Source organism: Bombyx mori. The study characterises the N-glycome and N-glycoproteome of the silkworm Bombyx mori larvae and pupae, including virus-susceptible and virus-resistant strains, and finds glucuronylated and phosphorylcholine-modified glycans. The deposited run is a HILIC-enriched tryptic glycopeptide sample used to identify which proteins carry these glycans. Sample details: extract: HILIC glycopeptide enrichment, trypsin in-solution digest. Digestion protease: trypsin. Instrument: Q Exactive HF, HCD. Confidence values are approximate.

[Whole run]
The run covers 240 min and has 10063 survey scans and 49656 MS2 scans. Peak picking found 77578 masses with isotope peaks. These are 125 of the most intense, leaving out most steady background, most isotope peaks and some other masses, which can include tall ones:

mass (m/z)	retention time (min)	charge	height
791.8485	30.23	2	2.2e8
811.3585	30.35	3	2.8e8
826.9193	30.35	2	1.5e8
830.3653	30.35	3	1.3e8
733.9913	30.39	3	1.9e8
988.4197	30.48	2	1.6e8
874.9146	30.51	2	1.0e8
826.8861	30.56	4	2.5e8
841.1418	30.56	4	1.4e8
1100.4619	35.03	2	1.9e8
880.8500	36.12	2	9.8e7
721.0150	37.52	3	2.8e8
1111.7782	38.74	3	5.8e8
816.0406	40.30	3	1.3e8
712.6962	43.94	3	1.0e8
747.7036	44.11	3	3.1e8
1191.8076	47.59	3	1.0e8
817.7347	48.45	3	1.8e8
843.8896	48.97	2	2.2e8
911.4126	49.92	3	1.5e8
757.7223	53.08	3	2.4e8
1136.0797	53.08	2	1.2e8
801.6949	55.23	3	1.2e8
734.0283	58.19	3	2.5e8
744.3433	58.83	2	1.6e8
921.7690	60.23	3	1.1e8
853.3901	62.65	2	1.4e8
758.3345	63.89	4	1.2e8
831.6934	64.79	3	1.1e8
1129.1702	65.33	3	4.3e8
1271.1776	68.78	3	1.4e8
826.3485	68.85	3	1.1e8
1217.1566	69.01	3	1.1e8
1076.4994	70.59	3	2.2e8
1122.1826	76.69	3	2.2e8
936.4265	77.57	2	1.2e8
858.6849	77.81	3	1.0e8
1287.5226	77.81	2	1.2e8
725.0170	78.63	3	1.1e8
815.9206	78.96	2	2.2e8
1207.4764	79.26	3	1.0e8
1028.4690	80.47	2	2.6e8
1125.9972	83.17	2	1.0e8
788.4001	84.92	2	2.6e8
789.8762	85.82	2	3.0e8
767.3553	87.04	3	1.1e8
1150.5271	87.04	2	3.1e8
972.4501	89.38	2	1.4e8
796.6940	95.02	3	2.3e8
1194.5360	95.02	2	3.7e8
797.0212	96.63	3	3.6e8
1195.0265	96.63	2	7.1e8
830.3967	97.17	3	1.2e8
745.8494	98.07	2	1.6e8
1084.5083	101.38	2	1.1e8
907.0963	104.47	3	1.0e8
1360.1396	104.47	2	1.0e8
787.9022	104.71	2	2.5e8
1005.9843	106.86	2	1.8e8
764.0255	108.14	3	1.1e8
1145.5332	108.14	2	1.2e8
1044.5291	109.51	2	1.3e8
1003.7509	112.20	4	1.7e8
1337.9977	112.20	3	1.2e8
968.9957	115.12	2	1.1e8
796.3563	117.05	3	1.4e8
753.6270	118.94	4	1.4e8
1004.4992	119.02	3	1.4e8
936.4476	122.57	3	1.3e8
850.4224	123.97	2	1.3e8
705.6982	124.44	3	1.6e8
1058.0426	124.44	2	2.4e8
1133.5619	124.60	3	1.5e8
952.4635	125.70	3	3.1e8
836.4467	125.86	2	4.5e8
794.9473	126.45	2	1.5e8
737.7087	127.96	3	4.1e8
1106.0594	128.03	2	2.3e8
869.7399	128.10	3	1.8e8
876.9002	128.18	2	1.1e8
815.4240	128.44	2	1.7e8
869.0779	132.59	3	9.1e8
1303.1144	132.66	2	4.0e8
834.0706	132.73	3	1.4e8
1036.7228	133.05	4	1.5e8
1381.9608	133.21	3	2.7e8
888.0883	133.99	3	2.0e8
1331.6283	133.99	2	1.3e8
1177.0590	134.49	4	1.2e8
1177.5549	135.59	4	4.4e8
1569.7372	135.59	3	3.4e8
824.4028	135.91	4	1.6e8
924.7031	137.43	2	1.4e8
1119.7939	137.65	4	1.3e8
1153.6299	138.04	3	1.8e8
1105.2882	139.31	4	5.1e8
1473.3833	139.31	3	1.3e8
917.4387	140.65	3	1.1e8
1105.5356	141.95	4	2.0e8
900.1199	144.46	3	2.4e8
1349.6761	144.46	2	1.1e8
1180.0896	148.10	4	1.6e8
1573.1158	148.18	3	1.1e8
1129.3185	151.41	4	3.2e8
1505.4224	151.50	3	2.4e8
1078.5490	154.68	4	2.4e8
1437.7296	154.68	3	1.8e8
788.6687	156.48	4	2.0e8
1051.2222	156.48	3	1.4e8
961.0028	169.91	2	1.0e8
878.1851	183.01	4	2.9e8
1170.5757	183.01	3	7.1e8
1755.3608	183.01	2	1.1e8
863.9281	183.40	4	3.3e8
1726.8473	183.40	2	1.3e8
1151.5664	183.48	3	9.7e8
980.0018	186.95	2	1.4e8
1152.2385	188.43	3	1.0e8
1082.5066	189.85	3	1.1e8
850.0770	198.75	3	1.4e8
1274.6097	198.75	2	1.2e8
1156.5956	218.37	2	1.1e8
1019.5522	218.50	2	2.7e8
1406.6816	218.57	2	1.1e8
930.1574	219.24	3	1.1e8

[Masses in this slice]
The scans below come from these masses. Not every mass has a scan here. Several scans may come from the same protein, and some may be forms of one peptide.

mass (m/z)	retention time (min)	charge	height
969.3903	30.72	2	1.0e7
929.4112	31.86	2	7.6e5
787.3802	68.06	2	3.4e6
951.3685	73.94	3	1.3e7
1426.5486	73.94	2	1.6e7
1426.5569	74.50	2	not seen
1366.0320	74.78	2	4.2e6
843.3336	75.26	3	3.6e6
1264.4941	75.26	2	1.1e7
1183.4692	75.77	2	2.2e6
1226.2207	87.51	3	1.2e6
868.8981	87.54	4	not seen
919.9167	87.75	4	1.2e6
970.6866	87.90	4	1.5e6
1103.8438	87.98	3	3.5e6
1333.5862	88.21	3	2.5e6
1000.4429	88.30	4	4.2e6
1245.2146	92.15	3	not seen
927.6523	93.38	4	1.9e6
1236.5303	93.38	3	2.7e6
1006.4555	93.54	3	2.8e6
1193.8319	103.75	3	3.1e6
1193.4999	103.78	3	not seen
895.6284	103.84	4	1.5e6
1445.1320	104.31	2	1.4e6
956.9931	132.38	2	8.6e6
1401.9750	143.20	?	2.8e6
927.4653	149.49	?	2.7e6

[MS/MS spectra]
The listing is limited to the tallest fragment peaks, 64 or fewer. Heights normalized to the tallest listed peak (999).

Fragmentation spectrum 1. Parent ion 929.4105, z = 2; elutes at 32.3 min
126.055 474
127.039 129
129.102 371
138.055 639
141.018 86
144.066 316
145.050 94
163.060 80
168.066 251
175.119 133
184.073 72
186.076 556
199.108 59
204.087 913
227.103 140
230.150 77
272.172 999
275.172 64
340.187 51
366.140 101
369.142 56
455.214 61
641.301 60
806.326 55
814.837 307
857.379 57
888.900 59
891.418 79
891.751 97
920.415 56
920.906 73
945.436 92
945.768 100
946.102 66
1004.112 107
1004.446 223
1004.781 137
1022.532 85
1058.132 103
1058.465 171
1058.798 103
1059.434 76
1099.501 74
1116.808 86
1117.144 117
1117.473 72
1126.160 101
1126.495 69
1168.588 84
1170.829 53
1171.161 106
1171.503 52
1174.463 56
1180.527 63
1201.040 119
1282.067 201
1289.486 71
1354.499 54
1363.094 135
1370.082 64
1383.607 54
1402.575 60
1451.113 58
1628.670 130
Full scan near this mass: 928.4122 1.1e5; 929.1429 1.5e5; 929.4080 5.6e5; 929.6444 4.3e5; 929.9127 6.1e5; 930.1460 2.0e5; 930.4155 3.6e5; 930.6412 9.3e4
Top candidate: TKPELDDSDTDNHDQK
Est. probability: 0.90
Protein: Ig-like domain-containing protein (A0A8R2M3H5)
Ions assigned: 129.102 = y1-18 | 230.150 = b2 | 275.172 = y2 | 641.301 = y5 | 806.326 = y14-17(2+) | 814.837 = y14(2+) | 857.379 = y7 | 1059.434 = y9 | 1174.463 = y10 | 1289.486 = y11 | 1402.575 = y12 | 1628.670 = y14

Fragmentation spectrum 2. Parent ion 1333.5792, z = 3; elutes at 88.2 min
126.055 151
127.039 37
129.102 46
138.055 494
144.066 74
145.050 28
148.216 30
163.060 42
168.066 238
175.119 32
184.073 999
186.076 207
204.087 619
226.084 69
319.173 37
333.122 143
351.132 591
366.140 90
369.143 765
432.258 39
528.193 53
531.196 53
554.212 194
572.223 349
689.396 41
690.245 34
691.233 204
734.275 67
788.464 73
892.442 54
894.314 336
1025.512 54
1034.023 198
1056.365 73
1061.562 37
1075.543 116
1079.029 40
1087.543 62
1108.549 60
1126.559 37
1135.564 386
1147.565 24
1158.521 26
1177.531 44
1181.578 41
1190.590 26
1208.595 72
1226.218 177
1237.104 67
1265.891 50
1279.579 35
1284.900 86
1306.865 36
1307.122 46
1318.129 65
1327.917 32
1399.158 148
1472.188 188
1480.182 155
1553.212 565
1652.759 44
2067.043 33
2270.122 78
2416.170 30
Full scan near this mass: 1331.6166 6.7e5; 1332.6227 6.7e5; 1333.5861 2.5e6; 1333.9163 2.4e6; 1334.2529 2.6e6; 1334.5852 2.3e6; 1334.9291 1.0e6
Top candidate: YKKDELDN(HexNAc4Hex6Fuc1)GTDVSAVLGSR picked at isotope +1
Est. probability: 0.90
Protein: Ig-like domain-containing protein (A0A8R2M3H5)
Ions assigned: 138.055 = HexNAc fragment oxonium | 144.066 = HexNAc fragment oxonium | 168.066 = HexNAc-2H2O oxonium | 175.119 = y1 | 186.076 = HexNAc-H2O oxonium | 204.087 = HexNAc oxonium | 319.173 = y3 | 366.140 = HexHexNAc oxonium | 432.258 = y4 | 528.193 = Hex2HexNAc oxonium | 689.396 = y7 | 788.464 = y8 | 892.442 = b7 | 1034.023 = Y0(2+) | 1061.562 = y11 | 1135.564 = Y1(2+) | 1208.595 = Y1+Fuc(2+) | 1237.104 = Y2(2+) | 1279.579 = b11 | 1318.129 = Y3(2+) | 1399.158 = Y4(2+) | 1480.182 = Y5(2+) | 2067.043 = Y0 | 2270.122 = Y1 | 2416.170 = Y1+Fuc

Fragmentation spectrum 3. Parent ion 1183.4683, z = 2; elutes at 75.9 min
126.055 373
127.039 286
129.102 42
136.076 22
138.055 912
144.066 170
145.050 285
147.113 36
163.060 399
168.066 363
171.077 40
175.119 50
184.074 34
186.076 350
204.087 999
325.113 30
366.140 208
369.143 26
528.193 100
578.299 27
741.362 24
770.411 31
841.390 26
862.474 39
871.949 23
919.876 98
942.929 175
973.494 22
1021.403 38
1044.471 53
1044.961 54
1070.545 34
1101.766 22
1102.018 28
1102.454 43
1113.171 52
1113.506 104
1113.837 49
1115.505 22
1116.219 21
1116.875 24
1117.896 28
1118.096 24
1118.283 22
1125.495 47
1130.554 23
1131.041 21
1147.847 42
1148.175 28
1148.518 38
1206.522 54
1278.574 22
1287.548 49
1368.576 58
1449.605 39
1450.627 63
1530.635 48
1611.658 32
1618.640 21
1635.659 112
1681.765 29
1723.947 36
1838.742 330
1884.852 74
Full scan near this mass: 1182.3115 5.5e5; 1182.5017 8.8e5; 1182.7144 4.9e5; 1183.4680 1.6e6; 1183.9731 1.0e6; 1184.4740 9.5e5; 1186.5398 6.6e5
Top candidate: SNEDDYGN(HexNAc2Hex2)YTC(cam)GLK
Est. probability: 0.90
Protein: Ig-like domain-containing protein (A0A8R2M3H5)
Ions assigned: 129.102 = y1-18 | 136.076 = imm Y | 138.055 = HexNAc fragment oxonium | 144.066 = HexNAc fragment oxonium | 147.113 = y1 | 168.066 = HexNAc-2H2O oxonium | 184.074 = b2-18 | 186.076 = HexNAc-H2O oxonium | 204.087 = HexNAc oxonium | 366.140 = HexHexNAc oxonium | 528.193 = Hex2HexNAc oxonium | 578.299 = y5 | 741.362 = y6 | 919.876 = Y1(2+) | 1021.403 = Y2(2+) | 1102.454 = Y3(2+) | 1287.548 = y11-18 | 1530.635 = y13-18 | 1635.659 = Y0 | 1838.742 = Y1

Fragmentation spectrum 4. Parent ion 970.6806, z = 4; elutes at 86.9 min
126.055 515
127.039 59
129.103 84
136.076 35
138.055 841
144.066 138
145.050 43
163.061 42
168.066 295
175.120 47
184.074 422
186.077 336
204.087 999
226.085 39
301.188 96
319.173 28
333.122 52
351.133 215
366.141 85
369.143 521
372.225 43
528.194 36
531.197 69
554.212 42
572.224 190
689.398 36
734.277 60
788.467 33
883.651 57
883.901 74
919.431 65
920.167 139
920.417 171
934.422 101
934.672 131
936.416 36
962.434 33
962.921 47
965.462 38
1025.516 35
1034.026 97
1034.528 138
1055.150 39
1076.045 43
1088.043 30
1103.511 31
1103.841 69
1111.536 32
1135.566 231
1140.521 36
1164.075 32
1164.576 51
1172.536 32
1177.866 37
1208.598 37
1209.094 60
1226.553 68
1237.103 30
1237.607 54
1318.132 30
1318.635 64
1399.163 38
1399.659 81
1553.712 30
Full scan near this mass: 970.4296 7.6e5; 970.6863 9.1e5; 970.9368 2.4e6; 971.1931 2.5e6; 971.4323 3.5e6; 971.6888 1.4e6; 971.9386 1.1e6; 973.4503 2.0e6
Top candidate: no reliable match

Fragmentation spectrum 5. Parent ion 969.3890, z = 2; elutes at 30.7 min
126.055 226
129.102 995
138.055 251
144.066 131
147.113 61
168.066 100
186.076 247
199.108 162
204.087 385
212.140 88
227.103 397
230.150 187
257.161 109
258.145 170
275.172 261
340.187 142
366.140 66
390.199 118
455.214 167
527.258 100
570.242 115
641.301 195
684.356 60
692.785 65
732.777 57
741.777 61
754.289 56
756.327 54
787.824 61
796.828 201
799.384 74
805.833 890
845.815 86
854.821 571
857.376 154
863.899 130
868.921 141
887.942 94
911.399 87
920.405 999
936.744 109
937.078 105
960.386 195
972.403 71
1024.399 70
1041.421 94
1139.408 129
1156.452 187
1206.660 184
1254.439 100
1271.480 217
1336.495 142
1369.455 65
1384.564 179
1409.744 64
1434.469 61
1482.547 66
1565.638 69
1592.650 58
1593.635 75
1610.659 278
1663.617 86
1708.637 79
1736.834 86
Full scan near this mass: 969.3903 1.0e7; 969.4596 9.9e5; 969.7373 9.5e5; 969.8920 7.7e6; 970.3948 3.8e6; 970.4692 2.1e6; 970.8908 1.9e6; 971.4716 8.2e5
Relative to scan 1, the neutral mass is about 79.96 Da heavier. Shared peaks include that scan's b2, y2, y5 and y7. Moved by the same mass: scan 1's y9 to 1139.408, y10 to 1254.439, y11 to 1369.455, y12 to 1482.547, y14 to 1708.637.
Top candidate: TKPELDDS(ph)DTDNHDQK
Est. probability: 0.99
Protein: Ig-like domain-containing protein (A0A8R2M3H5)
Ions assigned: 129.102 = y1-18 | 147.113 = y1 | 199.108 = int(PE-28) | 212.140 = b2-18 | 227.103 = int(PE) | 230.150 = b2 | 257.161 = y2-18 | 258.145 = y2-17 | 275.172 = y2 | 340.187 = int(PEL) | 390.199 = y3 | 455.214 = int(PELD) | 527.258 = y4 | 570.242 = int(PELDD) | 641.301 = y5 | 684.356 = b6 | 692.785 = y12-98(2+) | 741.777 = y12(2+) | 756.327 = y6 | 799.384 = b7 | 805.833 = y14-98(2+) | 845.815 = y14-18(2+) | 854.821 = y14(2+) | 857.376 = y7 | 920.405 = precursor-98(2+) | 960.386 = precursor-18(2+) | 972.403 = y8 | 1041.421 = y9-98 | 1139.408 = y9 | 1156.452 = y10-98 | 1254.439 = y10 | 1271.480 = y11-98 | 1369.455 = y11 | 1384.564 = y12-98 | 1482.547 = y12 | 1565.638 = b14-98 | 1610.659 = y14-98 | 1663.617 = b14 | 1708.637 = y14

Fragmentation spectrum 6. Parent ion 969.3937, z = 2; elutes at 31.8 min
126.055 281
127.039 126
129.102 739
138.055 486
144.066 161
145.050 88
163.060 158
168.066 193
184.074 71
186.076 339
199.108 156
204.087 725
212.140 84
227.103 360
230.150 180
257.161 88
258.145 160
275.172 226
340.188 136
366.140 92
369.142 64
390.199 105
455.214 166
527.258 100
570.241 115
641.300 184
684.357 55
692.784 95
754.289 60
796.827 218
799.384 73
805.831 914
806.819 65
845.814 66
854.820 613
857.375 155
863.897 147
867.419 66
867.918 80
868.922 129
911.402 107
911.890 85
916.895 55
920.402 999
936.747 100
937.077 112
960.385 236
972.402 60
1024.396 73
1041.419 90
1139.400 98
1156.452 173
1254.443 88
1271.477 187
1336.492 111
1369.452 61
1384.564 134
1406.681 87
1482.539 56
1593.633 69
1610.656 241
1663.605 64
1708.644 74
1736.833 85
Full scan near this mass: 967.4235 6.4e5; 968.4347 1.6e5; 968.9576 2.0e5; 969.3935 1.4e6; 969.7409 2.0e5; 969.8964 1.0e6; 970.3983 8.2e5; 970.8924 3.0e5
Same precursor as scan 5. Shared peaks include that scan's y5, y7, y8, y9, y11, y12, y14 and y14(2+).
Top candidate: TKPELDDS(ph)DTDNHDQK
Est. probability: 0.99
Protein: Ig-like domain-containing protein (A0A8R2M3H5)
Ions assigned: 129.102 = y1-18 | 199.108 = int(PE-28) | 212.140 = b2-18 | 227.103 = int(PE) | 230.150 = b2 | 257.161 = y2-18 | 258.145 = y2-17 | 275.172 = y2 | 340.188 = int(PEL) | 390.199 = y3 | 455.214 = int(PELD) | 527.258 = y4 | 570.241 = int(PELDD) | 641.300 = y5 | 684.357 = b6 | 692.784 = y12-98(2+) | 799.384 = b7 | 805.831 = y14-98(2+) | 845.814 = y14-18(2+) | 854.820 = y14(2+) | 857.375 = y7 | 920.402 = precursor-98(2+) | 960.385 = precursor-18(2+) | 972.402 = y8 | 1041.419 = y9-98 | 1139.400 = y9 | 1156.452 = y10-98 | 1271.477 = y11-98 | 1369.452 = y11 | 1384.564 = y12-98 | 1482.539 = y12 | 1610.656 = y14-98 | 1663.605 = b14 | 1708.644 = y14

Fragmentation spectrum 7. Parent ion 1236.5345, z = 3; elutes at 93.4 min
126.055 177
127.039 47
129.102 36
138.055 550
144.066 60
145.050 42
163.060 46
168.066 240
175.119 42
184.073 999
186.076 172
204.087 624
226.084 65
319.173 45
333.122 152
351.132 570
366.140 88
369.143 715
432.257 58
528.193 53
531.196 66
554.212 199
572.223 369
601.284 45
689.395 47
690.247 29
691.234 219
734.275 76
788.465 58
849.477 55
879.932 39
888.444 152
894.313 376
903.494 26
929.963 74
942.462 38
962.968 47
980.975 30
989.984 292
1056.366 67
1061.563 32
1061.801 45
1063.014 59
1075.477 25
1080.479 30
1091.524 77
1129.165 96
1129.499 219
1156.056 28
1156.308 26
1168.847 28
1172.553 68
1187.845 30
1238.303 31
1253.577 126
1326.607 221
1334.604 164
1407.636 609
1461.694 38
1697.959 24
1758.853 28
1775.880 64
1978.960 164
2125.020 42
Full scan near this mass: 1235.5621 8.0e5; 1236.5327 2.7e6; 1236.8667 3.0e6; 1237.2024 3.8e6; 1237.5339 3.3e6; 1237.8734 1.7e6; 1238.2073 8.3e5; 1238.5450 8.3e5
Top candidate: KDELDN(HexNAc4Hex6Fuc1)GTDVSAVLGSR picked at isotope +1
Est. probability: 0.90
Protein: Ig-like domain-containing protein (A0A8R2M3H5)
Ions assigned: 138.055 = HexNAc fragment oxonium | 144.066 = HexNAc fragment oxonium | 168.066 = HexNAc-2H2O oxonium | 175.119 = y1 | 186.076 = HexNAc-H2O oxonium | 204.087 = HexNAc oxonium | 319.173 = y3 | 366.140 = HexHexNAc oxonium | 432.257 = y4 | 528.193 = Hex2HexNAc oxonium | 601.284 = b5 | 689.395 = y7 | 788.465 = y8 | 888.444 = Y0(2+) | 903.494 = y9 | 989.984 = Y1(2+) | 1061.563 = y11 | 1063.014 = Y1+Fuc(2+) | 1091.524 = Y2(2+) | 1172.553 = Y3(2+) | 1253.577 = Y4(2+) | 1334.604 = Y5(2+) | 1775.880 = Y0 | 1978.960 = Y1 | 2125.020 = Y1+Fuc

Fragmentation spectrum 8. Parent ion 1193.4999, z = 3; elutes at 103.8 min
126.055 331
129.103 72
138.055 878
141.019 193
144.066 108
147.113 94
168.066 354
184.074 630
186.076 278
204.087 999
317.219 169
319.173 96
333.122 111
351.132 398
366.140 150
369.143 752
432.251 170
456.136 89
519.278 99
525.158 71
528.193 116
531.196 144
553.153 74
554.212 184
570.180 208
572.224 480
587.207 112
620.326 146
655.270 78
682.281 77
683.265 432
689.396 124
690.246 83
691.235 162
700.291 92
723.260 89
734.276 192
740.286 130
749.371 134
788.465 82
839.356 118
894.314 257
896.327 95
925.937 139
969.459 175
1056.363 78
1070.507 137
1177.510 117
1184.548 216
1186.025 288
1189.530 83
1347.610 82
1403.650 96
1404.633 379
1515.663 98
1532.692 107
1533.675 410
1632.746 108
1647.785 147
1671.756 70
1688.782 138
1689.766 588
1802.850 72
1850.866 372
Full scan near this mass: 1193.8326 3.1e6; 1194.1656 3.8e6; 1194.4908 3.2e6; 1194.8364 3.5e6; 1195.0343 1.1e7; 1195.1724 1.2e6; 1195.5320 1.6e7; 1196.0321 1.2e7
Top candidate: DELDN(HexNAc4Hex6Fuc1)GTDVSAVLGSR
Est. probability: 0.90
Protein: Ig-like domain-containing protein (A0A8R2M3H5)
Ions assigned: 138.055 = HexNAc fragment oxonium | 144.066 = HexNAc fragment oxonium | 168.066 = HexNAc-2H2O oxonium | 186.076 = HexNAc-H2O oxonium | 204.087 = HexNAc oxonium | 319.173 = y3 | 366.140 = HexHexNAc oxonium | 432.251 = y4 | 528.193 = Hex2HexNAc oxonium | 689.396 = y7 | 788.465 = y8 | 925.937 = Y1(2+) | 1189.530 = Y4(2+) | 1647.785 = Y0 | 1850.866 = Y1

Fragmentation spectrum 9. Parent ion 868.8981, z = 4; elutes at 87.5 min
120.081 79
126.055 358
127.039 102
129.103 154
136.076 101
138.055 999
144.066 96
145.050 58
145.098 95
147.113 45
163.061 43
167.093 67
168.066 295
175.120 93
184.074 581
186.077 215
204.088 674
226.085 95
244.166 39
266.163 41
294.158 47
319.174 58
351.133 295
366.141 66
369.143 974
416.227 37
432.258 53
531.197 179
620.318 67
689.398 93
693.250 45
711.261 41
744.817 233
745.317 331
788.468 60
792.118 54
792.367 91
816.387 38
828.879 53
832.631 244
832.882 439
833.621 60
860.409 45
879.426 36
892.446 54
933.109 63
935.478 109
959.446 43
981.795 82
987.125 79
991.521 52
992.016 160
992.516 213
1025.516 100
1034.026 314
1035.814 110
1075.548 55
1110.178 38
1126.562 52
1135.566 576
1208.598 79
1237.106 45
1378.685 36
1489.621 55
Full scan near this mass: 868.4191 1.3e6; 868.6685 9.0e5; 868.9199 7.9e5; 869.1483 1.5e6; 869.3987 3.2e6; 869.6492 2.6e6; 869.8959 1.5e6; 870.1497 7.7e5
Top candidate: YKKDELDN(HexNAc3Hex4Fuc1)GTDVSAVLGSR picked at isotope +2
Est. probability: 0.90
Protein: Ig-like domain-containing protein (A0A8R2M3H5)
Ions assigned: 136.076 = imm Y | 138.055 = HexNAc fragment oxonium | 144.066 = HexNAc fragment oxonium | 168.066 = HexNAc-2H2O oxonium | 175.120 = y1 | 186.077 = HexNAc-H2O oxonium | 204.088 = HexNAc oxonium | 319.174 = y3 | 366.141 = HexHexNAc oxonium | 432.258 = y4 | 689.398 = y7 | 788.468 = y8 | 892.446 = b7 | 933.109 = Y4(3+) | 987.125 = Y5(3+) | 1034.026 = Y0(2+) | 1135.566 = Y1(2+) | 1208.598 = Y1+Fuc(2+) | 1237.106 = Y2(2+)

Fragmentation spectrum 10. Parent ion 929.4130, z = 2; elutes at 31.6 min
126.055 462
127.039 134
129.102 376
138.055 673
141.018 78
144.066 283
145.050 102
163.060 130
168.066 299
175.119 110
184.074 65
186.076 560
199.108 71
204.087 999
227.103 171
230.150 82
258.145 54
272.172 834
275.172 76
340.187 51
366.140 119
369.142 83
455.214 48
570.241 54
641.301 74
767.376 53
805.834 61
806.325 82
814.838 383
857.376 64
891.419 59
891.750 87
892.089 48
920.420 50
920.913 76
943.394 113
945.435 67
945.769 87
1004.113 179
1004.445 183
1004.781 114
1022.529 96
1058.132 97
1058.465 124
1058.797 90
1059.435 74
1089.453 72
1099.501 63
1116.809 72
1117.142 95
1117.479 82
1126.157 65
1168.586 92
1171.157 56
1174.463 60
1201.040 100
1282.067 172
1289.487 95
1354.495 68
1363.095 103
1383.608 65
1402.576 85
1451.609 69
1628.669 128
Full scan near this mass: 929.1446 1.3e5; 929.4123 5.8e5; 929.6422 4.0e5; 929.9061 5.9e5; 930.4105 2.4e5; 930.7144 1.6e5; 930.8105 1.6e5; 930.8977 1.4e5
Same precursor as scan 1. Recurring here: that scan's y5, y7, y9, y10, y11, y12, y14 and y14(2+).
Top candidate: TKPELDDSDTDNHDQK
Est. probability: 0.99
Protein: Ig-like domain-containing protein (A0A8R2M3H5)
Ions assigned: 129.102 = y1-18 | 230.150 = b2 | 258.145 = y2-17 | 275.172 = y2 | 641.301 = y5 | 805.834 = y14-18(2+) | 806.325 = y14-17(2+) | 814.838 = y14(2+) | 857.376 = y7 | 1059.435 = y9 | 1174.463 = y10 | 1289.487 = y11 | 1402.576 = y12 | 1628.669 = y14

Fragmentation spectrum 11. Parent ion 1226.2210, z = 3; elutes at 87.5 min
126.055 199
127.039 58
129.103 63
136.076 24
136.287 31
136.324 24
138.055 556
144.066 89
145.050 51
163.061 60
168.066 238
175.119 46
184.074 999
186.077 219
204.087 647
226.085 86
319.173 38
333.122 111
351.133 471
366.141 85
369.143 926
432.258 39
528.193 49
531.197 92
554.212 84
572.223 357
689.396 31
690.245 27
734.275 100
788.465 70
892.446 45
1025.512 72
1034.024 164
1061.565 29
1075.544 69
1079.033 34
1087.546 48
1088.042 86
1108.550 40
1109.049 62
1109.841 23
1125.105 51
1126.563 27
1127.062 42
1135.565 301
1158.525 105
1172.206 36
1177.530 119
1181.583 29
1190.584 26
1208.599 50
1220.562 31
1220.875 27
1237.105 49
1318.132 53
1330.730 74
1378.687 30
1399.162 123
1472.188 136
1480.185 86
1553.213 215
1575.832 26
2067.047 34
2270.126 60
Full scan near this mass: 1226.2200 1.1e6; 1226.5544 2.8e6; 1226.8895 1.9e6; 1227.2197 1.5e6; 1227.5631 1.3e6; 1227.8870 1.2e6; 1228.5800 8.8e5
Top candidate: unknown

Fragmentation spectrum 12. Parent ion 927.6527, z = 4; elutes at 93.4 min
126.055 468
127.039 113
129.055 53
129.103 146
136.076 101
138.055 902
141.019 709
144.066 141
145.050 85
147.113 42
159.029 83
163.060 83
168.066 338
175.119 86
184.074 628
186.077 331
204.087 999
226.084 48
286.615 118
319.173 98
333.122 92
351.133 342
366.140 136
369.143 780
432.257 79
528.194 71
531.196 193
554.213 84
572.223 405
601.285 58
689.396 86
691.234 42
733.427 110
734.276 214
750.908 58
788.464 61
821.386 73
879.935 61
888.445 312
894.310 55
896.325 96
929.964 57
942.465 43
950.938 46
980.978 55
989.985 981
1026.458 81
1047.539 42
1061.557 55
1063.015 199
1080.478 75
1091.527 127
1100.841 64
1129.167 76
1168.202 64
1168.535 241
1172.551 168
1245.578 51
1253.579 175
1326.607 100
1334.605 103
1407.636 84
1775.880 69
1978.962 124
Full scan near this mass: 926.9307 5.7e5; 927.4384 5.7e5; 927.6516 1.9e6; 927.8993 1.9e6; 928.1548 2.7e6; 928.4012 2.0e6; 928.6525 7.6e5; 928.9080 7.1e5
Top candidate: KDELDN(HexNAc4Hex6Fuc1)GTDVSAVLGSR picked at isotope +1
Est. probability: 0.90
Protein: Ig-like domain-containing protein (A0A8R2M3H5)
Ions assigned: 138.055 = HexNAc fragment oxonium | 144.066 = HexNAc fragment oxonium | 168.066 = HexNAc-2H2O oxonium | 175.119 = y1 | 186.077 = HexNAc-H2O oxonium | 204.087 = HexNAc oxonium | 319.173 = y3 | 366.140 = HexHexNAc oxonium | 432.257 = y4 | 528.194 = Hex2HexNAc oxonium | 601.285 = b5 | 689.396 = y7 | 788.464 = y8 | 888.445 = Y0(2+) | 989.985 = Y1(2+) | 1061.557 = y11 | 1063.015 = Y1+Fuc(2+) | 1091.527 = Y2(2+) | 1172.551 = Y3(2+) | 1253.579 = Y4(2+) | 1334.605 = Y5(2+) | 1775.880 = Y0 | 1978.962 = Y1

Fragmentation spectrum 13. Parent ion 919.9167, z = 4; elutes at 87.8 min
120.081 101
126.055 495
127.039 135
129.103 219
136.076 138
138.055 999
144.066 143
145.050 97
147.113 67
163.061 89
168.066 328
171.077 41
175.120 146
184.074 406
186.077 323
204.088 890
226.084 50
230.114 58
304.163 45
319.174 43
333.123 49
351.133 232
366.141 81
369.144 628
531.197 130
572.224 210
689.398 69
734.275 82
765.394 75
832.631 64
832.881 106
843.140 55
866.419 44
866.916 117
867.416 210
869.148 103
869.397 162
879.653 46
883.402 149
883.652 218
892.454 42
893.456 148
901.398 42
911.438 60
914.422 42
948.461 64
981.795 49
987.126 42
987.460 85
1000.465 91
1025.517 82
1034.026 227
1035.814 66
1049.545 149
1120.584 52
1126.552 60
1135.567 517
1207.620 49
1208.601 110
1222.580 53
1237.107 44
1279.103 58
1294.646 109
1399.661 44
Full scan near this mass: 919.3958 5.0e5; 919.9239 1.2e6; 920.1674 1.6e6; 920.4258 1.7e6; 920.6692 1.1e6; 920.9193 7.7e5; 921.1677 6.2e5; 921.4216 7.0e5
Top candidate: no peptide assigned

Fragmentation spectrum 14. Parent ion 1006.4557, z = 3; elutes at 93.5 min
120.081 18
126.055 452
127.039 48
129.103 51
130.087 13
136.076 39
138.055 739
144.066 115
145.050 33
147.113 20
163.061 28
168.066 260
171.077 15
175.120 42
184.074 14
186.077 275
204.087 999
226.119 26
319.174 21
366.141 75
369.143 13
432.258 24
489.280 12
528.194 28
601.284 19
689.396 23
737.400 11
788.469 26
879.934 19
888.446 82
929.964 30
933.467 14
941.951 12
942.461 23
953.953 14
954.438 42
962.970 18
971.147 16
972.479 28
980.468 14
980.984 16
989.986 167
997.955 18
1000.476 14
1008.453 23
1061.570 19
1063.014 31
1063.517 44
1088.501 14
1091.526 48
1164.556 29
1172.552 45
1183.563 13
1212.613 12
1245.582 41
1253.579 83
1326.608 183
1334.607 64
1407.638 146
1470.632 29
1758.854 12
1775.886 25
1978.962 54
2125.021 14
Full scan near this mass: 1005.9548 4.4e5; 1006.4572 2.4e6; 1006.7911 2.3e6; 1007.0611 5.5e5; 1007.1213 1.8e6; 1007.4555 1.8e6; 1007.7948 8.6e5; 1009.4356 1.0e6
Top candidate: KDELDN(HexNAc3Hex3Fuc1)GTDVSAVLGSR
Est. probability: 0.90
Protein: Ig-like domain-containing protein (A0A8R2M3H5)
Ions assigned: 138.055 = HexNAc fragment oxonium | 144.066 = HexNAc fragment oxonium | 168.066 = HexNAc-2H2O oxonium | 175.120 = y1 | 186.077 = HexNAc-H2O oxonium | 204.087 = HexNAc oxonium | 226.119 = b2-18 | 319.174 = y3 | 366.141 = HexHexNAc oxonium | 432.258 = y4 | 528.194 = Hex2HexNAc oxonium | 601.284 = b5 | 689.396 = y7 | 788.469 = y8 | 888.446 = Y0(2+) | 989.986 = Y1(2+) | 1061.570 = y11 | 1063.014 = Y1+Fuc(2+) | 1063.517 = Y1+Fuc(2+) 13C | 1091.526 = Y2(2+) | 1164.556 = Y2+Fuc(2+) | 1172.552 = Y3(2+) | 1253.579 = Y4(2+) | 1334.607 = Y5(2+) | 1775.886 = Y0 | 1978.962 = Y1 | 2125.021 = Y1+Fuc

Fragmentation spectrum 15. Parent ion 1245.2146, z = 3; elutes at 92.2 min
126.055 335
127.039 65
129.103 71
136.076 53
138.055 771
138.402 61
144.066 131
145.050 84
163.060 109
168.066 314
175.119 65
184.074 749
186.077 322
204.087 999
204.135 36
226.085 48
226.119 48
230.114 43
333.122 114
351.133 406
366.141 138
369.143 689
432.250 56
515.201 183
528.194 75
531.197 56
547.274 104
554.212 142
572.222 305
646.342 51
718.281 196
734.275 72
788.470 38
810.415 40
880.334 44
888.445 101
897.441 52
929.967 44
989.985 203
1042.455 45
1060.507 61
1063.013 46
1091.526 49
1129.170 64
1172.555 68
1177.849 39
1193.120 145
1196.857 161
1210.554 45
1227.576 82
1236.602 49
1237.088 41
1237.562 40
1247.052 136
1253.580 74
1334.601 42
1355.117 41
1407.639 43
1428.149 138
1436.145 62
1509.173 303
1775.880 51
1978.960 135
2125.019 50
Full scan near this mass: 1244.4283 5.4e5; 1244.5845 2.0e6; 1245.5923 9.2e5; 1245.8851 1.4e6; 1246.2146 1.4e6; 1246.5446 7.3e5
Top candidate: no reliable match

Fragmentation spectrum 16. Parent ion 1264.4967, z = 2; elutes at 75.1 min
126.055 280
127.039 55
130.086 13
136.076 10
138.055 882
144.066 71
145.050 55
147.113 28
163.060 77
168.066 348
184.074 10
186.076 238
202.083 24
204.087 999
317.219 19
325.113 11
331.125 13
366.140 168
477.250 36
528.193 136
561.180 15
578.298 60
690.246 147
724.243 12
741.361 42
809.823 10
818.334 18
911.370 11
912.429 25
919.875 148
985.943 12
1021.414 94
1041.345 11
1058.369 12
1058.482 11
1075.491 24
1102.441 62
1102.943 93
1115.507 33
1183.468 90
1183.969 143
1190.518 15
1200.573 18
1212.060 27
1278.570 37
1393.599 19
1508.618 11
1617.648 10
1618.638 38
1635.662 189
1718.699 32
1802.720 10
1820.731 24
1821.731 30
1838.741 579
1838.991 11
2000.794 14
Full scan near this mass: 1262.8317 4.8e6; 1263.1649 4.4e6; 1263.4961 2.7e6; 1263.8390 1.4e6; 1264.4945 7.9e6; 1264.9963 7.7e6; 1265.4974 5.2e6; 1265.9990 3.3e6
Top candidate: SNEDDYGN(HexNAc2Hex3)YTC(cam)GLK
Est. probability: 0.90
Protein: Ig-like domain-containing protein (A0A8R2M3H5)
Ions assigned: 130.086 = y1-17 | 136.076 = imm Y | 138.055 = HexNAc fragment oxonium | 144.066 = HexNAc fragment oxonium | 147.113 = y1 | 168.066 = HexNAc-2H2O oxonium | 184.074 = b2-18 | 186.076 = HexNAc-H2O oxonium | 202.083 = b2 | 204.087 = HexNAc oxonium | 317.219 = y3 | 331.125 = b3 | 366.140 = HexHexNAc oxonium | 477.250 = y4 | 528.193 = Hex2HexNAc oxonium | 561.180 = b5 | 578.298 = y5 | 724.243 = b6 | 741.361 = y6 | 818.334 = Y0(2+) | 912.429 = y8 | 919.875 = Y1(2+) | 1021.414 = Y2(2+) | 1041.345 = b9-17 | 1058.369 = b9 | 1075.491 = y9 | 1102.441 = Y3(2+) | 1102.943 = Y3(2+) 13C | 1183.468 = Y4(2+) | 1183.969 = Y4(2+) 13C | 1190.518 = y10 | 1635.662 = Y0 | 1838.741 = Y1

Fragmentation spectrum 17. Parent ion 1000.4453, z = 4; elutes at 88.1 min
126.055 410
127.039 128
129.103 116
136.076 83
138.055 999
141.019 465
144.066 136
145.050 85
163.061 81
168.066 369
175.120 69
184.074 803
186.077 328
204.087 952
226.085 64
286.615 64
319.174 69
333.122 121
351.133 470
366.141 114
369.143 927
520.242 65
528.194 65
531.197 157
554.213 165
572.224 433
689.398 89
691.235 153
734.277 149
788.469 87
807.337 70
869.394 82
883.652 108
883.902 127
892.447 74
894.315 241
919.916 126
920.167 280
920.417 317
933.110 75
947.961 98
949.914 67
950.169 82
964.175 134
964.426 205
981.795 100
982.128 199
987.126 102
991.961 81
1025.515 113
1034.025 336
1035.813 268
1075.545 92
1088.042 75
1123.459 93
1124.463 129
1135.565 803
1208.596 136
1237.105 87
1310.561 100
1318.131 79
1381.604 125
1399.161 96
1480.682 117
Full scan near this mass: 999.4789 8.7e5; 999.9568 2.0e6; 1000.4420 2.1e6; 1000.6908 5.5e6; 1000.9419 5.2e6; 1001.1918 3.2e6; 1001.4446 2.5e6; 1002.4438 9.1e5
Top candidate: YKKDELDNGTDVSAVLGSR, glycosylated (about 1931 Da of glycan, composition uncertain), taking the precursor as the M+1 isotope peak
Est. probability: 0.90
Protein: Ig-like domain-containing protein (A0A8R2M3H5)
Ions assigned: 136.076 = imm Y | 138.055 = HexNAc fragment oxonium | 144.066 = HexNAc fragment oxonium | 168.066 = HexNAc-2H2O oxonium | 175.120 = y1 | 186.077 = HexNAc-H2O oxonium | 204.087 = HexNAc oxonium | 319.174 = y3 | 366.141 = HexHexNAc oxonium | 528.194 = Hex2HexNAc oxonium | 689.398 = y7 | 788.469 = y8 | 892.447 = b7 | 933.110 = Y4(3+) | 987.126 = Y5(3+) | 1034.025 = Y0(2+) | 1135.565 = Y1(2+) | 1208.596 = Y1+Fuc(2+) | 1237.105 = Y2(2+) | 1318.131 = Y3(2+) | 1399.161 = Y4(2+)

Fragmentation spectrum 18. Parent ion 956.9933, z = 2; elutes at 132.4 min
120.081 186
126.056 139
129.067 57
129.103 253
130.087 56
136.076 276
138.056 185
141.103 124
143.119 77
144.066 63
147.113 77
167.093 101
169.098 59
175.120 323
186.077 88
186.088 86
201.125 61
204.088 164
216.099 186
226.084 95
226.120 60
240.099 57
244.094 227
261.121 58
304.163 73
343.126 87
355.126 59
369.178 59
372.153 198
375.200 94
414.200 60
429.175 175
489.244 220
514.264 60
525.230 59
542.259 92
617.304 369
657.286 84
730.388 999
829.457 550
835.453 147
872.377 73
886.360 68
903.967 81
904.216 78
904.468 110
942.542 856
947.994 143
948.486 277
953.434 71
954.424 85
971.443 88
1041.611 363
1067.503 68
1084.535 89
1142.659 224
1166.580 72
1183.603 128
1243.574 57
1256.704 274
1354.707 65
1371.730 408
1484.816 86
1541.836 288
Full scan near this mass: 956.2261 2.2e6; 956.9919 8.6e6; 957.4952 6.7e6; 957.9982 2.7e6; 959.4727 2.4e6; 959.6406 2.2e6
Top candidate: NEQGLDNTVLVLQNAER
Est. probability: 0.99
Protein: Ig-like domain-containing protein (A0A8R2M3H5)
Ions assigned: 175.120 = y1 | 186.088 = int(QG) | 201.125 = int(TV) | 216.099 = a2 | 226.084 = b2-18 | 244.094 = b2 | 304.163 = y2 | 355.126 = b3-17 | 372.153 = b3 | 375.200 = y3 | 414.200 = int(QGLD) | 429.175 = b4 | 489.244 = y4 | 514.264 = a5 | 525.230 = b5-17 | 542.259 = b5 | 617.304 = y5 | 657.286 = b6 | 730.388 = y6 | 829.457 = y7 | 835.453 = y15(2+) | 872.377 = b8 | 942.542 = y8 | 947.994 = precursor-18(2+) | 948.486 = precursor-17(2+) | 953.434 = b9-18 | 954.424 = b9-17 | 971.443 = b9 | 1041.611 = y9 | 1067.503 = b10-17 | 1084.535 = b10 | 1142.659 = y10 | 1166.580 = b11-17 | 1183.603 = b11 | 1256.704 = y11 | 1354.707 = y12-17 | 1371.730 = y12 | 1484.816 = y13 | 1541.836 = y14

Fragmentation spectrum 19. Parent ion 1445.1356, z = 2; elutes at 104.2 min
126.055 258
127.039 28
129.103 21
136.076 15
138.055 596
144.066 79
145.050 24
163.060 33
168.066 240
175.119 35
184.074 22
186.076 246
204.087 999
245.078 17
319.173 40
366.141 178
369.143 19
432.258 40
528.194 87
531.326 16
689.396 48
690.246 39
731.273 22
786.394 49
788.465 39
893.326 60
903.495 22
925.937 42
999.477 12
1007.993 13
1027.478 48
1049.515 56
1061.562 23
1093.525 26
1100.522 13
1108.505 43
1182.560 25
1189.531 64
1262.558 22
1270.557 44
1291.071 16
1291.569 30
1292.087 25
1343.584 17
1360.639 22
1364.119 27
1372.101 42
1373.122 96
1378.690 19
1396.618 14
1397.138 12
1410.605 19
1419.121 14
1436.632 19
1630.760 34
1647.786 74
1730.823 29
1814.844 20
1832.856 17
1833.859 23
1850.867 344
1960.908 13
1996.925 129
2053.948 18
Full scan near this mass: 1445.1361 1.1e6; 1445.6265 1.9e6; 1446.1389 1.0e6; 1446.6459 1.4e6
Top candidate: DELDNGTDVSAVLGSR, glycosylated (about 1241 Da of glycan, composition uncertain)
Est. probability: 0.90
Protein: Ig-like domain-containing protein (A0A8R2M3H5)
Ions assigned: 138.055 = HexNAc fragment oxonium | 144.066 = HexNAc fragment oxonium | 168.066 = HexNAc-2H2O oxonium | 175.119 = y1 | 186.076 = HexNAc-H2O oxonium | 204.087 = HexNAc oxonium | 245.078 = b2 | 319.173 = y3 | 366.141 = HexHexNAc oxonium | 432.258 = y4 | 528.194 = Hex2HexNAc oxonium | 531.326 = y5 | 689.396 = y7 | 788.465 = y8 | 903.495 = y9 | 925.937 = Y1(2+) | 1027.478 = Y2(2+) | 1061.562 = y11 | 1108.505 = Y3(2+) | 1189.531 = Y4(2+) | 1270.557 = Y5(2+) | 1647.786 = Y0 | 1850.867 = Y1 | 1996.925 = Y1+Fuc | 2053.948 = Y2

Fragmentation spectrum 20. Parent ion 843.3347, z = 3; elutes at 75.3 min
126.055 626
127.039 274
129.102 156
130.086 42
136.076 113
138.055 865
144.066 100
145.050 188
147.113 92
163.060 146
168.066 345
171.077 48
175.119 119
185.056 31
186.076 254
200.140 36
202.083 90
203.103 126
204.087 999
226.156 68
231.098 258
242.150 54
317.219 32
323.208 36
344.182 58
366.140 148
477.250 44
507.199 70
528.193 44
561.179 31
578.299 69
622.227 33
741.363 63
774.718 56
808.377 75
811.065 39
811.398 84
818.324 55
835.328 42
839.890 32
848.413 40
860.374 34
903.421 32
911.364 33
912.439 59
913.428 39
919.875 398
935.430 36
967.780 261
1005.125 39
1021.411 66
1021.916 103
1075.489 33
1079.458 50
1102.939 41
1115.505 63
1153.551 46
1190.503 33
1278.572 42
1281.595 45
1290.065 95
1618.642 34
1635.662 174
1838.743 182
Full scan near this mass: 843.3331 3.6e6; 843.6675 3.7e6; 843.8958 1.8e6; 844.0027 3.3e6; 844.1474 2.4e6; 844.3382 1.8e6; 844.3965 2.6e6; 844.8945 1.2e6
Top candidate: SNEDDYGN(HexNAc2Hex3)YTC(cam)GLK
Est. probability: 0.90
Protein: Ig-like domain-containing protein (A0A8R2M3H5)
Ions assigned: 129.102 = y1-18 | 130.086 = y1-17 | 136.076 = imm Y | 138.055 = HexNAc fragment oxonium | 144.066 = HexNAc fragment oxonium | 147.113 = y1 | 168.066 = HexNAc-2H2O oxonium | 185.056 = b2-17 | 186.076 = HexNAc-H2O oxonium | 202.083 = b2 | 204.087 = HexNAc oxonium | 317.219 = y3 | 366.140 = HexHexNAc oxonium | 477.250 = y4 | 528.193 = Hex2HexNAc oxonium | 561.179 = b5 | 578.299 = y5 | 741.363 = y6 | 919.875 = Y1(2+) | 1021.411 = Y2(2+) | 1021.916 = Y2(2+) 13C | 1075.489 = y9 | 1635.662 = Y0 | 1838.743 = Y1

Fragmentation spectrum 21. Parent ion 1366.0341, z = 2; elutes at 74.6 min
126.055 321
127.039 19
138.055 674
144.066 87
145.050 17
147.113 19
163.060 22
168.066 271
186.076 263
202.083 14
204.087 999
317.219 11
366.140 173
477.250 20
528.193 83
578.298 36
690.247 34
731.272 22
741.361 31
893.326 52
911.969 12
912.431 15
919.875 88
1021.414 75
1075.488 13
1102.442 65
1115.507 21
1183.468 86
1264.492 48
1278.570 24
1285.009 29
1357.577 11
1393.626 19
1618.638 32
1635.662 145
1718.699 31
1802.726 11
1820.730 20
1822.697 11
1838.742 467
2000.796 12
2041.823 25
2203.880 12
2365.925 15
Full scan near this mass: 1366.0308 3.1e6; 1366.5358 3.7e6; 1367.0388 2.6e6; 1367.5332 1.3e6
Top candidate: SNEDDYGN(HexNAc3Hex3)YTC(cam)GLK
Est. probability: 0.90
Protein: Ig-like domain-containing protein (A0A8R2M3H5)
Ions assigned: 138.055 = HexNAc fragment oxonium | 144.066 = HexNAc fragment oxonium | 147.113 = y1 | 168.066 = HexNAc-2H2O oxonium | 186.076 = HexNAc-H2O oxonium | 202.083 = b2 | 204.087 = HexNAc oxonium | 317.219 = y3 | 366.140 = HexHexNAc oxonium | 477.250 = y4 | 528.193 = Hex2HexNAc oxonium | 578.298 = y5 | 741.361 = y6 | 912.431 = y8 | 919.875 = Y1(2+) | 1021.414 = Y2(2+) | 1075.488 = y9 | 1102.442 = Y3(2+) | 1183.468 = Y4(2+) | 1264.492 = Y5(2+) | 1635.662 = Y0 | 1838.742 = Y1 | 2041.823 = Y2 | 2203.880 = Y3 | 2365.925 = Y4

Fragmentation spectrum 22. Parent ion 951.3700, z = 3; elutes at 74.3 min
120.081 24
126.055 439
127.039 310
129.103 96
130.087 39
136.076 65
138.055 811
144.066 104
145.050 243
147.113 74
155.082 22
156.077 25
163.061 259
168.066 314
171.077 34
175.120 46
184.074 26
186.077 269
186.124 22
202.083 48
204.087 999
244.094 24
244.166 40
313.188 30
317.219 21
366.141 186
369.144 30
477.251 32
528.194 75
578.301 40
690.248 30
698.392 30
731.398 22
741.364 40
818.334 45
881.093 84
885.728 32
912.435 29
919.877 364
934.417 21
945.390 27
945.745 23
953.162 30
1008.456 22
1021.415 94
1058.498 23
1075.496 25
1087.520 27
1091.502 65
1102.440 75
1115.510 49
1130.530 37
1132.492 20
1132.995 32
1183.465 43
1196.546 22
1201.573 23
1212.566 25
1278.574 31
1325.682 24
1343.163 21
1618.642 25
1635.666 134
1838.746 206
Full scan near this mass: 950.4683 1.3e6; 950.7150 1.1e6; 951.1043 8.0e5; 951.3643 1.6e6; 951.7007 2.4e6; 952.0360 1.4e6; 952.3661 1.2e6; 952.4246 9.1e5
Top candidate: SNEDDYGN(HexNAc2Hex5)YTC(cam)GLK
Est. probability: 0.90
Protein: Ig-like domain-containing protein (A0A8R2M3H5)
Ions assigned: 129.103 = y1-18 | 130.087 = y1-17 | 136.076 = imm Y | 138.055 = HexNAc fragment oxonium | 144.066 = HexNAc fragment oxonium | 147.113 = y1 | 168.066 = HexNAc-2H2O oxonium | 184.074 = b2-18 | 186.077 = HexNAc-H2O oxonium | 202.083 = b2 | 204.087 = HexNAc oxonium | 244.094 = int(NE) | 317.219 = y3 | 366.141 = HexHexNAc oxonium | 477.251 = y4 | 528.194 = Hex2HexNAc oxonium | 578.301 = y5 | 741.364 = y6 | 818.334 = Y0(2+) | 912.435 = y8 | 919.877 = Y1(2+) | 1021.415 = Y2(2+) | 1075.496 = y9 | 1102.440 = Y3(2+) | 1183.465 = Y4(2+) | 1635.666 = Y0 | 1838.746 = Y1

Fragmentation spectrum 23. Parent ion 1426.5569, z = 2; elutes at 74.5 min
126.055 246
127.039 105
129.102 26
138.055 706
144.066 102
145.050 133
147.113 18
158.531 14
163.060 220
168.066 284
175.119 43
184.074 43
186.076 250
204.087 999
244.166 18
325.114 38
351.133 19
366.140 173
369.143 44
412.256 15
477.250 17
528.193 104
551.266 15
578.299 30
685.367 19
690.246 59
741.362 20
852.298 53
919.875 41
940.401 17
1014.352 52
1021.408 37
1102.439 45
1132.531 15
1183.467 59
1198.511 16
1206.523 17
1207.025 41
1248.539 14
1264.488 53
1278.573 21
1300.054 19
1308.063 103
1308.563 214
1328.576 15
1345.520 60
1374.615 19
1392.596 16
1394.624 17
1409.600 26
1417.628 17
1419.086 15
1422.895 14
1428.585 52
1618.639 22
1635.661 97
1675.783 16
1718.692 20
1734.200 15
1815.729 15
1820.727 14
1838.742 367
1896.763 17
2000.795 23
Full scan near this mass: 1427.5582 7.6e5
Top candidate: SNEDDYGNYTC(cam)GLK, glycosylated (about 1216 Da of glycan, composition uncertain)
Est. probability: 0.90
Protein: Ig-like domain-containing protein (A0A8R2M3H5)
Ions assigned: 129.102 = y1-18 | 138.055 = HexNAc fragment oxonium | 144.066 = HexNAc fragment oxonium | 147.113 = y1 | 168.066 = HexNAc-2H2O oxonium | 184.074 = b2-18 | 186.076 = HexNAc-H2O oxonium | 204.087 = HexNAc oxonium | 366.140 = HexHexNAc oxonium | 477.250 = y4 | 528.193 = Hex2HexNAc oxonium | 578.299 = y5 | 741.362 = y6 | 919.875 = Y1(2+) | 1021.408 = Y2(2+) | 1102.439 = Y3(2+) | 1183.467 = Y4(2+) | 1264.488 = Y5(2+) | 1635.661 = Y0 | 1838.742 = Y1

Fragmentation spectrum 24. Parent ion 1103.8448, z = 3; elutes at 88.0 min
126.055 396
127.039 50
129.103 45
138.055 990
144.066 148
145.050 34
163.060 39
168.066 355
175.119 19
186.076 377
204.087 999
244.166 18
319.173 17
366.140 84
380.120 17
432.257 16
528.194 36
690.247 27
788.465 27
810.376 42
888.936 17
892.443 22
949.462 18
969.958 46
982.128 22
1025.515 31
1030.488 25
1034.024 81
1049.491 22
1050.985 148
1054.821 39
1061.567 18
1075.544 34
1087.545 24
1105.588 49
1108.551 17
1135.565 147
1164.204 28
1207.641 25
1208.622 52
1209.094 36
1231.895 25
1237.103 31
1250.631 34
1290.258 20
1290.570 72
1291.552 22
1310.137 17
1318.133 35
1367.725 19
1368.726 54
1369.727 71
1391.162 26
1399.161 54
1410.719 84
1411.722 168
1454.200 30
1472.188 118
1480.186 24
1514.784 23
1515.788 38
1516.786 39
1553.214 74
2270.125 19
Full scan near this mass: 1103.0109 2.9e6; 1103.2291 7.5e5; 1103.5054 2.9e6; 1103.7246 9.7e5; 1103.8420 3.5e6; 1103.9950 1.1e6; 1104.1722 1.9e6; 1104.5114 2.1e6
Top candidate: YKKDELDNGTDVSAVLGSR plus an N-glycan near 1241 Da; its composition is open, taking the precursor as the M+1 isotope peak
Est. probability: 0.90
Protein: Ig-like domain-containing protein (A0A8R2M3H5)
Ions assigned: 138.055 = HexNAc fragment oxonium | 144.066 = HexNAc fragment oxonium | 168.066 = HexNAc-2H2O oxonium | 175.119 = y1 | 186.076 = HexNAc-H2O oxonium | 204.087 = HexNAc oxonium | 319.173 = y3 | 366.140 = HexHexNAc oxonium | 432.257 = y4 | 528.194 = Hex2HexNAc oxonium | 788.465 = y8 | 892.443 = b7 | 1034.024 = Y0(2+) | 1061.567 = y11 | 1135.565 = Y1(2+) | 1237.103 = Y2(2+) | 1310.137 = Y2+Fuc(2+) | 1318.133 = Y3(2+) | 1399.161 = Y4(2+) | 1480.186 = Y5(2+) | 2270.125 = Y1

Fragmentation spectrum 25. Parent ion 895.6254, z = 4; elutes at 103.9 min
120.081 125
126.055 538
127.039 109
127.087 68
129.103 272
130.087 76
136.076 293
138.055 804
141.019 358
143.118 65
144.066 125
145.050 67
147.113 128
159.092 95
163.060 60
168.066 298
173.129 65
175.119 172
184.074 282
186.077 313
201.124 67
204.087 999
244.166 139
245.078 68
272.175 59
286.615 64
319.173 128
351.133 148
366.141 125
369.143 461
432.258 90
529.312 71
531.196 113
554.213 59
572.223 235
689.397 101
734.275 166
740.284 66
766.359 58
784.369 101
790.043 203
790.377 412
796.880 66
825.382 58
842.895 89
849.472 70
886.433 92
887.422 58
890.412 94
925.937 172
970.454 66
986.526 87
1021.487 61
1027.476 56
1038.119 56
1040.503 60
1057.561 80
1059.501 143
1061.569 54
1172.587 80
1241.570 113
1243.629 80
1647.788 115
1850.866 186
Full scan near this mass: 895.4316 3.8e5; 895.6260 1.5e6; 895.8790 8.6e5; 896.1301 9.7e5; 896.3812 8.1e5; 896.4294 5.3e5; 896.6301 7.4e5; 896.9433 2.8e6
Top candidate: DELDNGTDVSAVLGSR plus an N-glycan near 1931 Da; its composition is open, taking the precursor as the M+1 isotope peak
Est. probability: 0.90
Protein: Ig-like domain-containing protein (A0A8R2M3H5)
Ions assigned: 138.055 = HexNAc fragment oxonium | 144.066 = HexNAc fragment oxonium | 168.066 = HexNAc-2H2O oxonium | 175.119 = y1 | 186.077 = HexNAc-H2O oxonium | 204.087 = HexNAc oxonium | 245.078 = b2 | 319.173 = y3 | 366.141 = HexHexNAc oxonium | 432.258 = y4 | 689.397 = y7 | 925.937 = Y1(2+) | 986.526 = y10-18 | 1027.476 = Y2(2+) | 1061.569 = y11 | 1647.788 = Y0 | 1850.866 = Y1

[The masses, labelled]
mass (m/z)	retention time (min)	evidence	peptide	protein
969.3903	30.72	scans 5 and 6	TKPELDDS(ph)DTDNHDQK	Ig-like domain-containing protein (A0A8R2M3H5)
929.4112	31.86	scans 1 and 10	TKPELDDSDTDNHDQK	Ig-like domain-containing protein (A0A8R2M3H5)
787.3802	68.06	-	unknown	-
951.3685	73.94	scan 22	SNEDDYGN(HexNAc2Hex5)YTC(cam)GLK	Ig-like domain-containing protein (A0A8R2M3H5)
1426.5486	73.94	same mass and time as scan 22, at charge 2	SNEDDYGN(HexNAc2Hex5)YTC(cam)GLK	Ig-like domain-containing protein (A0A8R2M3H5)
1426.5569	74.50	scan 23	SNEDDYGNYTC(cam)GLK, glycosylated (about 1216 Da of glycan, composition uncertain)	Ig-like domain-containing protein (A0A8R2M3H5)
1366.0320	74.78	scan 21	SNEDDYGN(HexNAc3Hex3)YTC(cam)GLK	Ig-like domain-containing protein (A0A8R2M3H5)
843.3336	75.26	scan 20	SNEDDYGN(HexNAc2Hex3)YTC(cam)GLK	Ig-like domain-containing protein (A0A8R2M3H5)
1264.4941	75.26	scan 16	SNEDDYGN(HexNAc2Hex3)YTC(cam)GLK	Ig-like domain-containing protein (A0A8R2M3H5)
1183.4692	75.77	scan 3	SNEDDYGN(HexNAc2Hex2)YTC(cam)GLK	Ig-like domain-containing protein (A0A8R2M3H5)
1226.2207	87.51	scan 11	unknown	-
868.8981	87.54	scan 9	YKKDELDN(HexNAc3Hex4Fuc1)GTDVSAVLGSR picked at isotope +2	Ig-like domain-containing protein (A0A8R2M3H5)
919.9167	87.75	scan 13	unknown	-
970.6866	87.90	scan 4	unknown	-
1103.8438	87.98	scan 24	YKKDELDNGTDVSAVLGSR, glycosylated (about 1241 Da of glycan, composition uncertain), taking the precursor as the M+1 isotope peak	Ig-like domain-containing protein (A0A8R2M3H5)
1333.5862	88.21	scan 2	YKKDELDN(HexNAc4Hex6Fuc1)GTDVSAVLGSR picked at isotope +1	Ig-like domain-containing protein (A0A8R2M3H5)
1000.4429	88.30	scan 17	YKKDELDNGTDVSAVLGSR carrying about 1931 Da of N-glycan of unsettled composition, taking the precursor as the M+1 isotope peak	Ig-like domain-containing protein (A0A8R2M3H5)
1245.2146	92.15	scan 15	unknown	-
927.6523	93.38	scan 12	KDELDN(HexNAc4Hex6Fuc1)GTDVSAVLGSR picked at isotope +1	Ig-like domain-containing protein (A0A8R2M3H5)
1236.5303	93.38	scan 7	KDELDN(HexNAc4Hex6Fuc1)GTDVSAVLGSR picked at isotope +1	Ig-like domain-containing protein (A0A8R2M3H5)
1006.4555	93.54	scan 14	KDELDN(HexNAc3Hex3Fuc1)GTDVSAVLGSR	Ig-like domain-containing protein (A0A8R2M3H5)
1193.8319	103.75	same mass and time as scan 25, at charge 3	DELDNGTDVSAVLGSR, glycosylated (about 1931 Da of glycan, composition uncertain), taking the precursor as the M+1 isotope peak	Ig-like domain-containing protein (A0A8R2M3H5)
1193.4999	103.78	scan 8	DELDN(HexNAc4Hex6Fuc1)GTDVSAVLGSR	Ig-like domain-containing protein (A0A8R2M3H5)
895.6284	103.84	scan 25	DELDNGTDVSAVLGSR carrying about 1931 Da of N-glycan of unsettled composition, taking the precursor as the M+1 isotope peak	Ig-like domain-containing protein (A0A8R2M3H5)
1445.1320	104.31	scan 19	DELDNGTDVSAVLGSR, glycosylated (about 1241 Da of glycan, composition uncertain)	Ig-like domain-containing protein (A0A8R2M3H5)
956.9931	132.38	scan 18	NEQGLDNTVLVLQNAER	Ig-like domain-containing protein (A0A8R2M3H5)
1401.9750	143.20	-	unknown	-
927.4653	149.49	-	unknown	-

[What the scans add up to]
- Scans 1, 2, 3, 5, 6, 7, 8, 9, 10, 12, 14, 16, 17, 18, 19, 20, 21, 22, 23, 24 and 25: 6 peptides of Ig-like domain-containing protein (A0A8R2M3H5). These scans cover residues 203-216, 265-283, 289-305 and 359-374 of its 376 residues.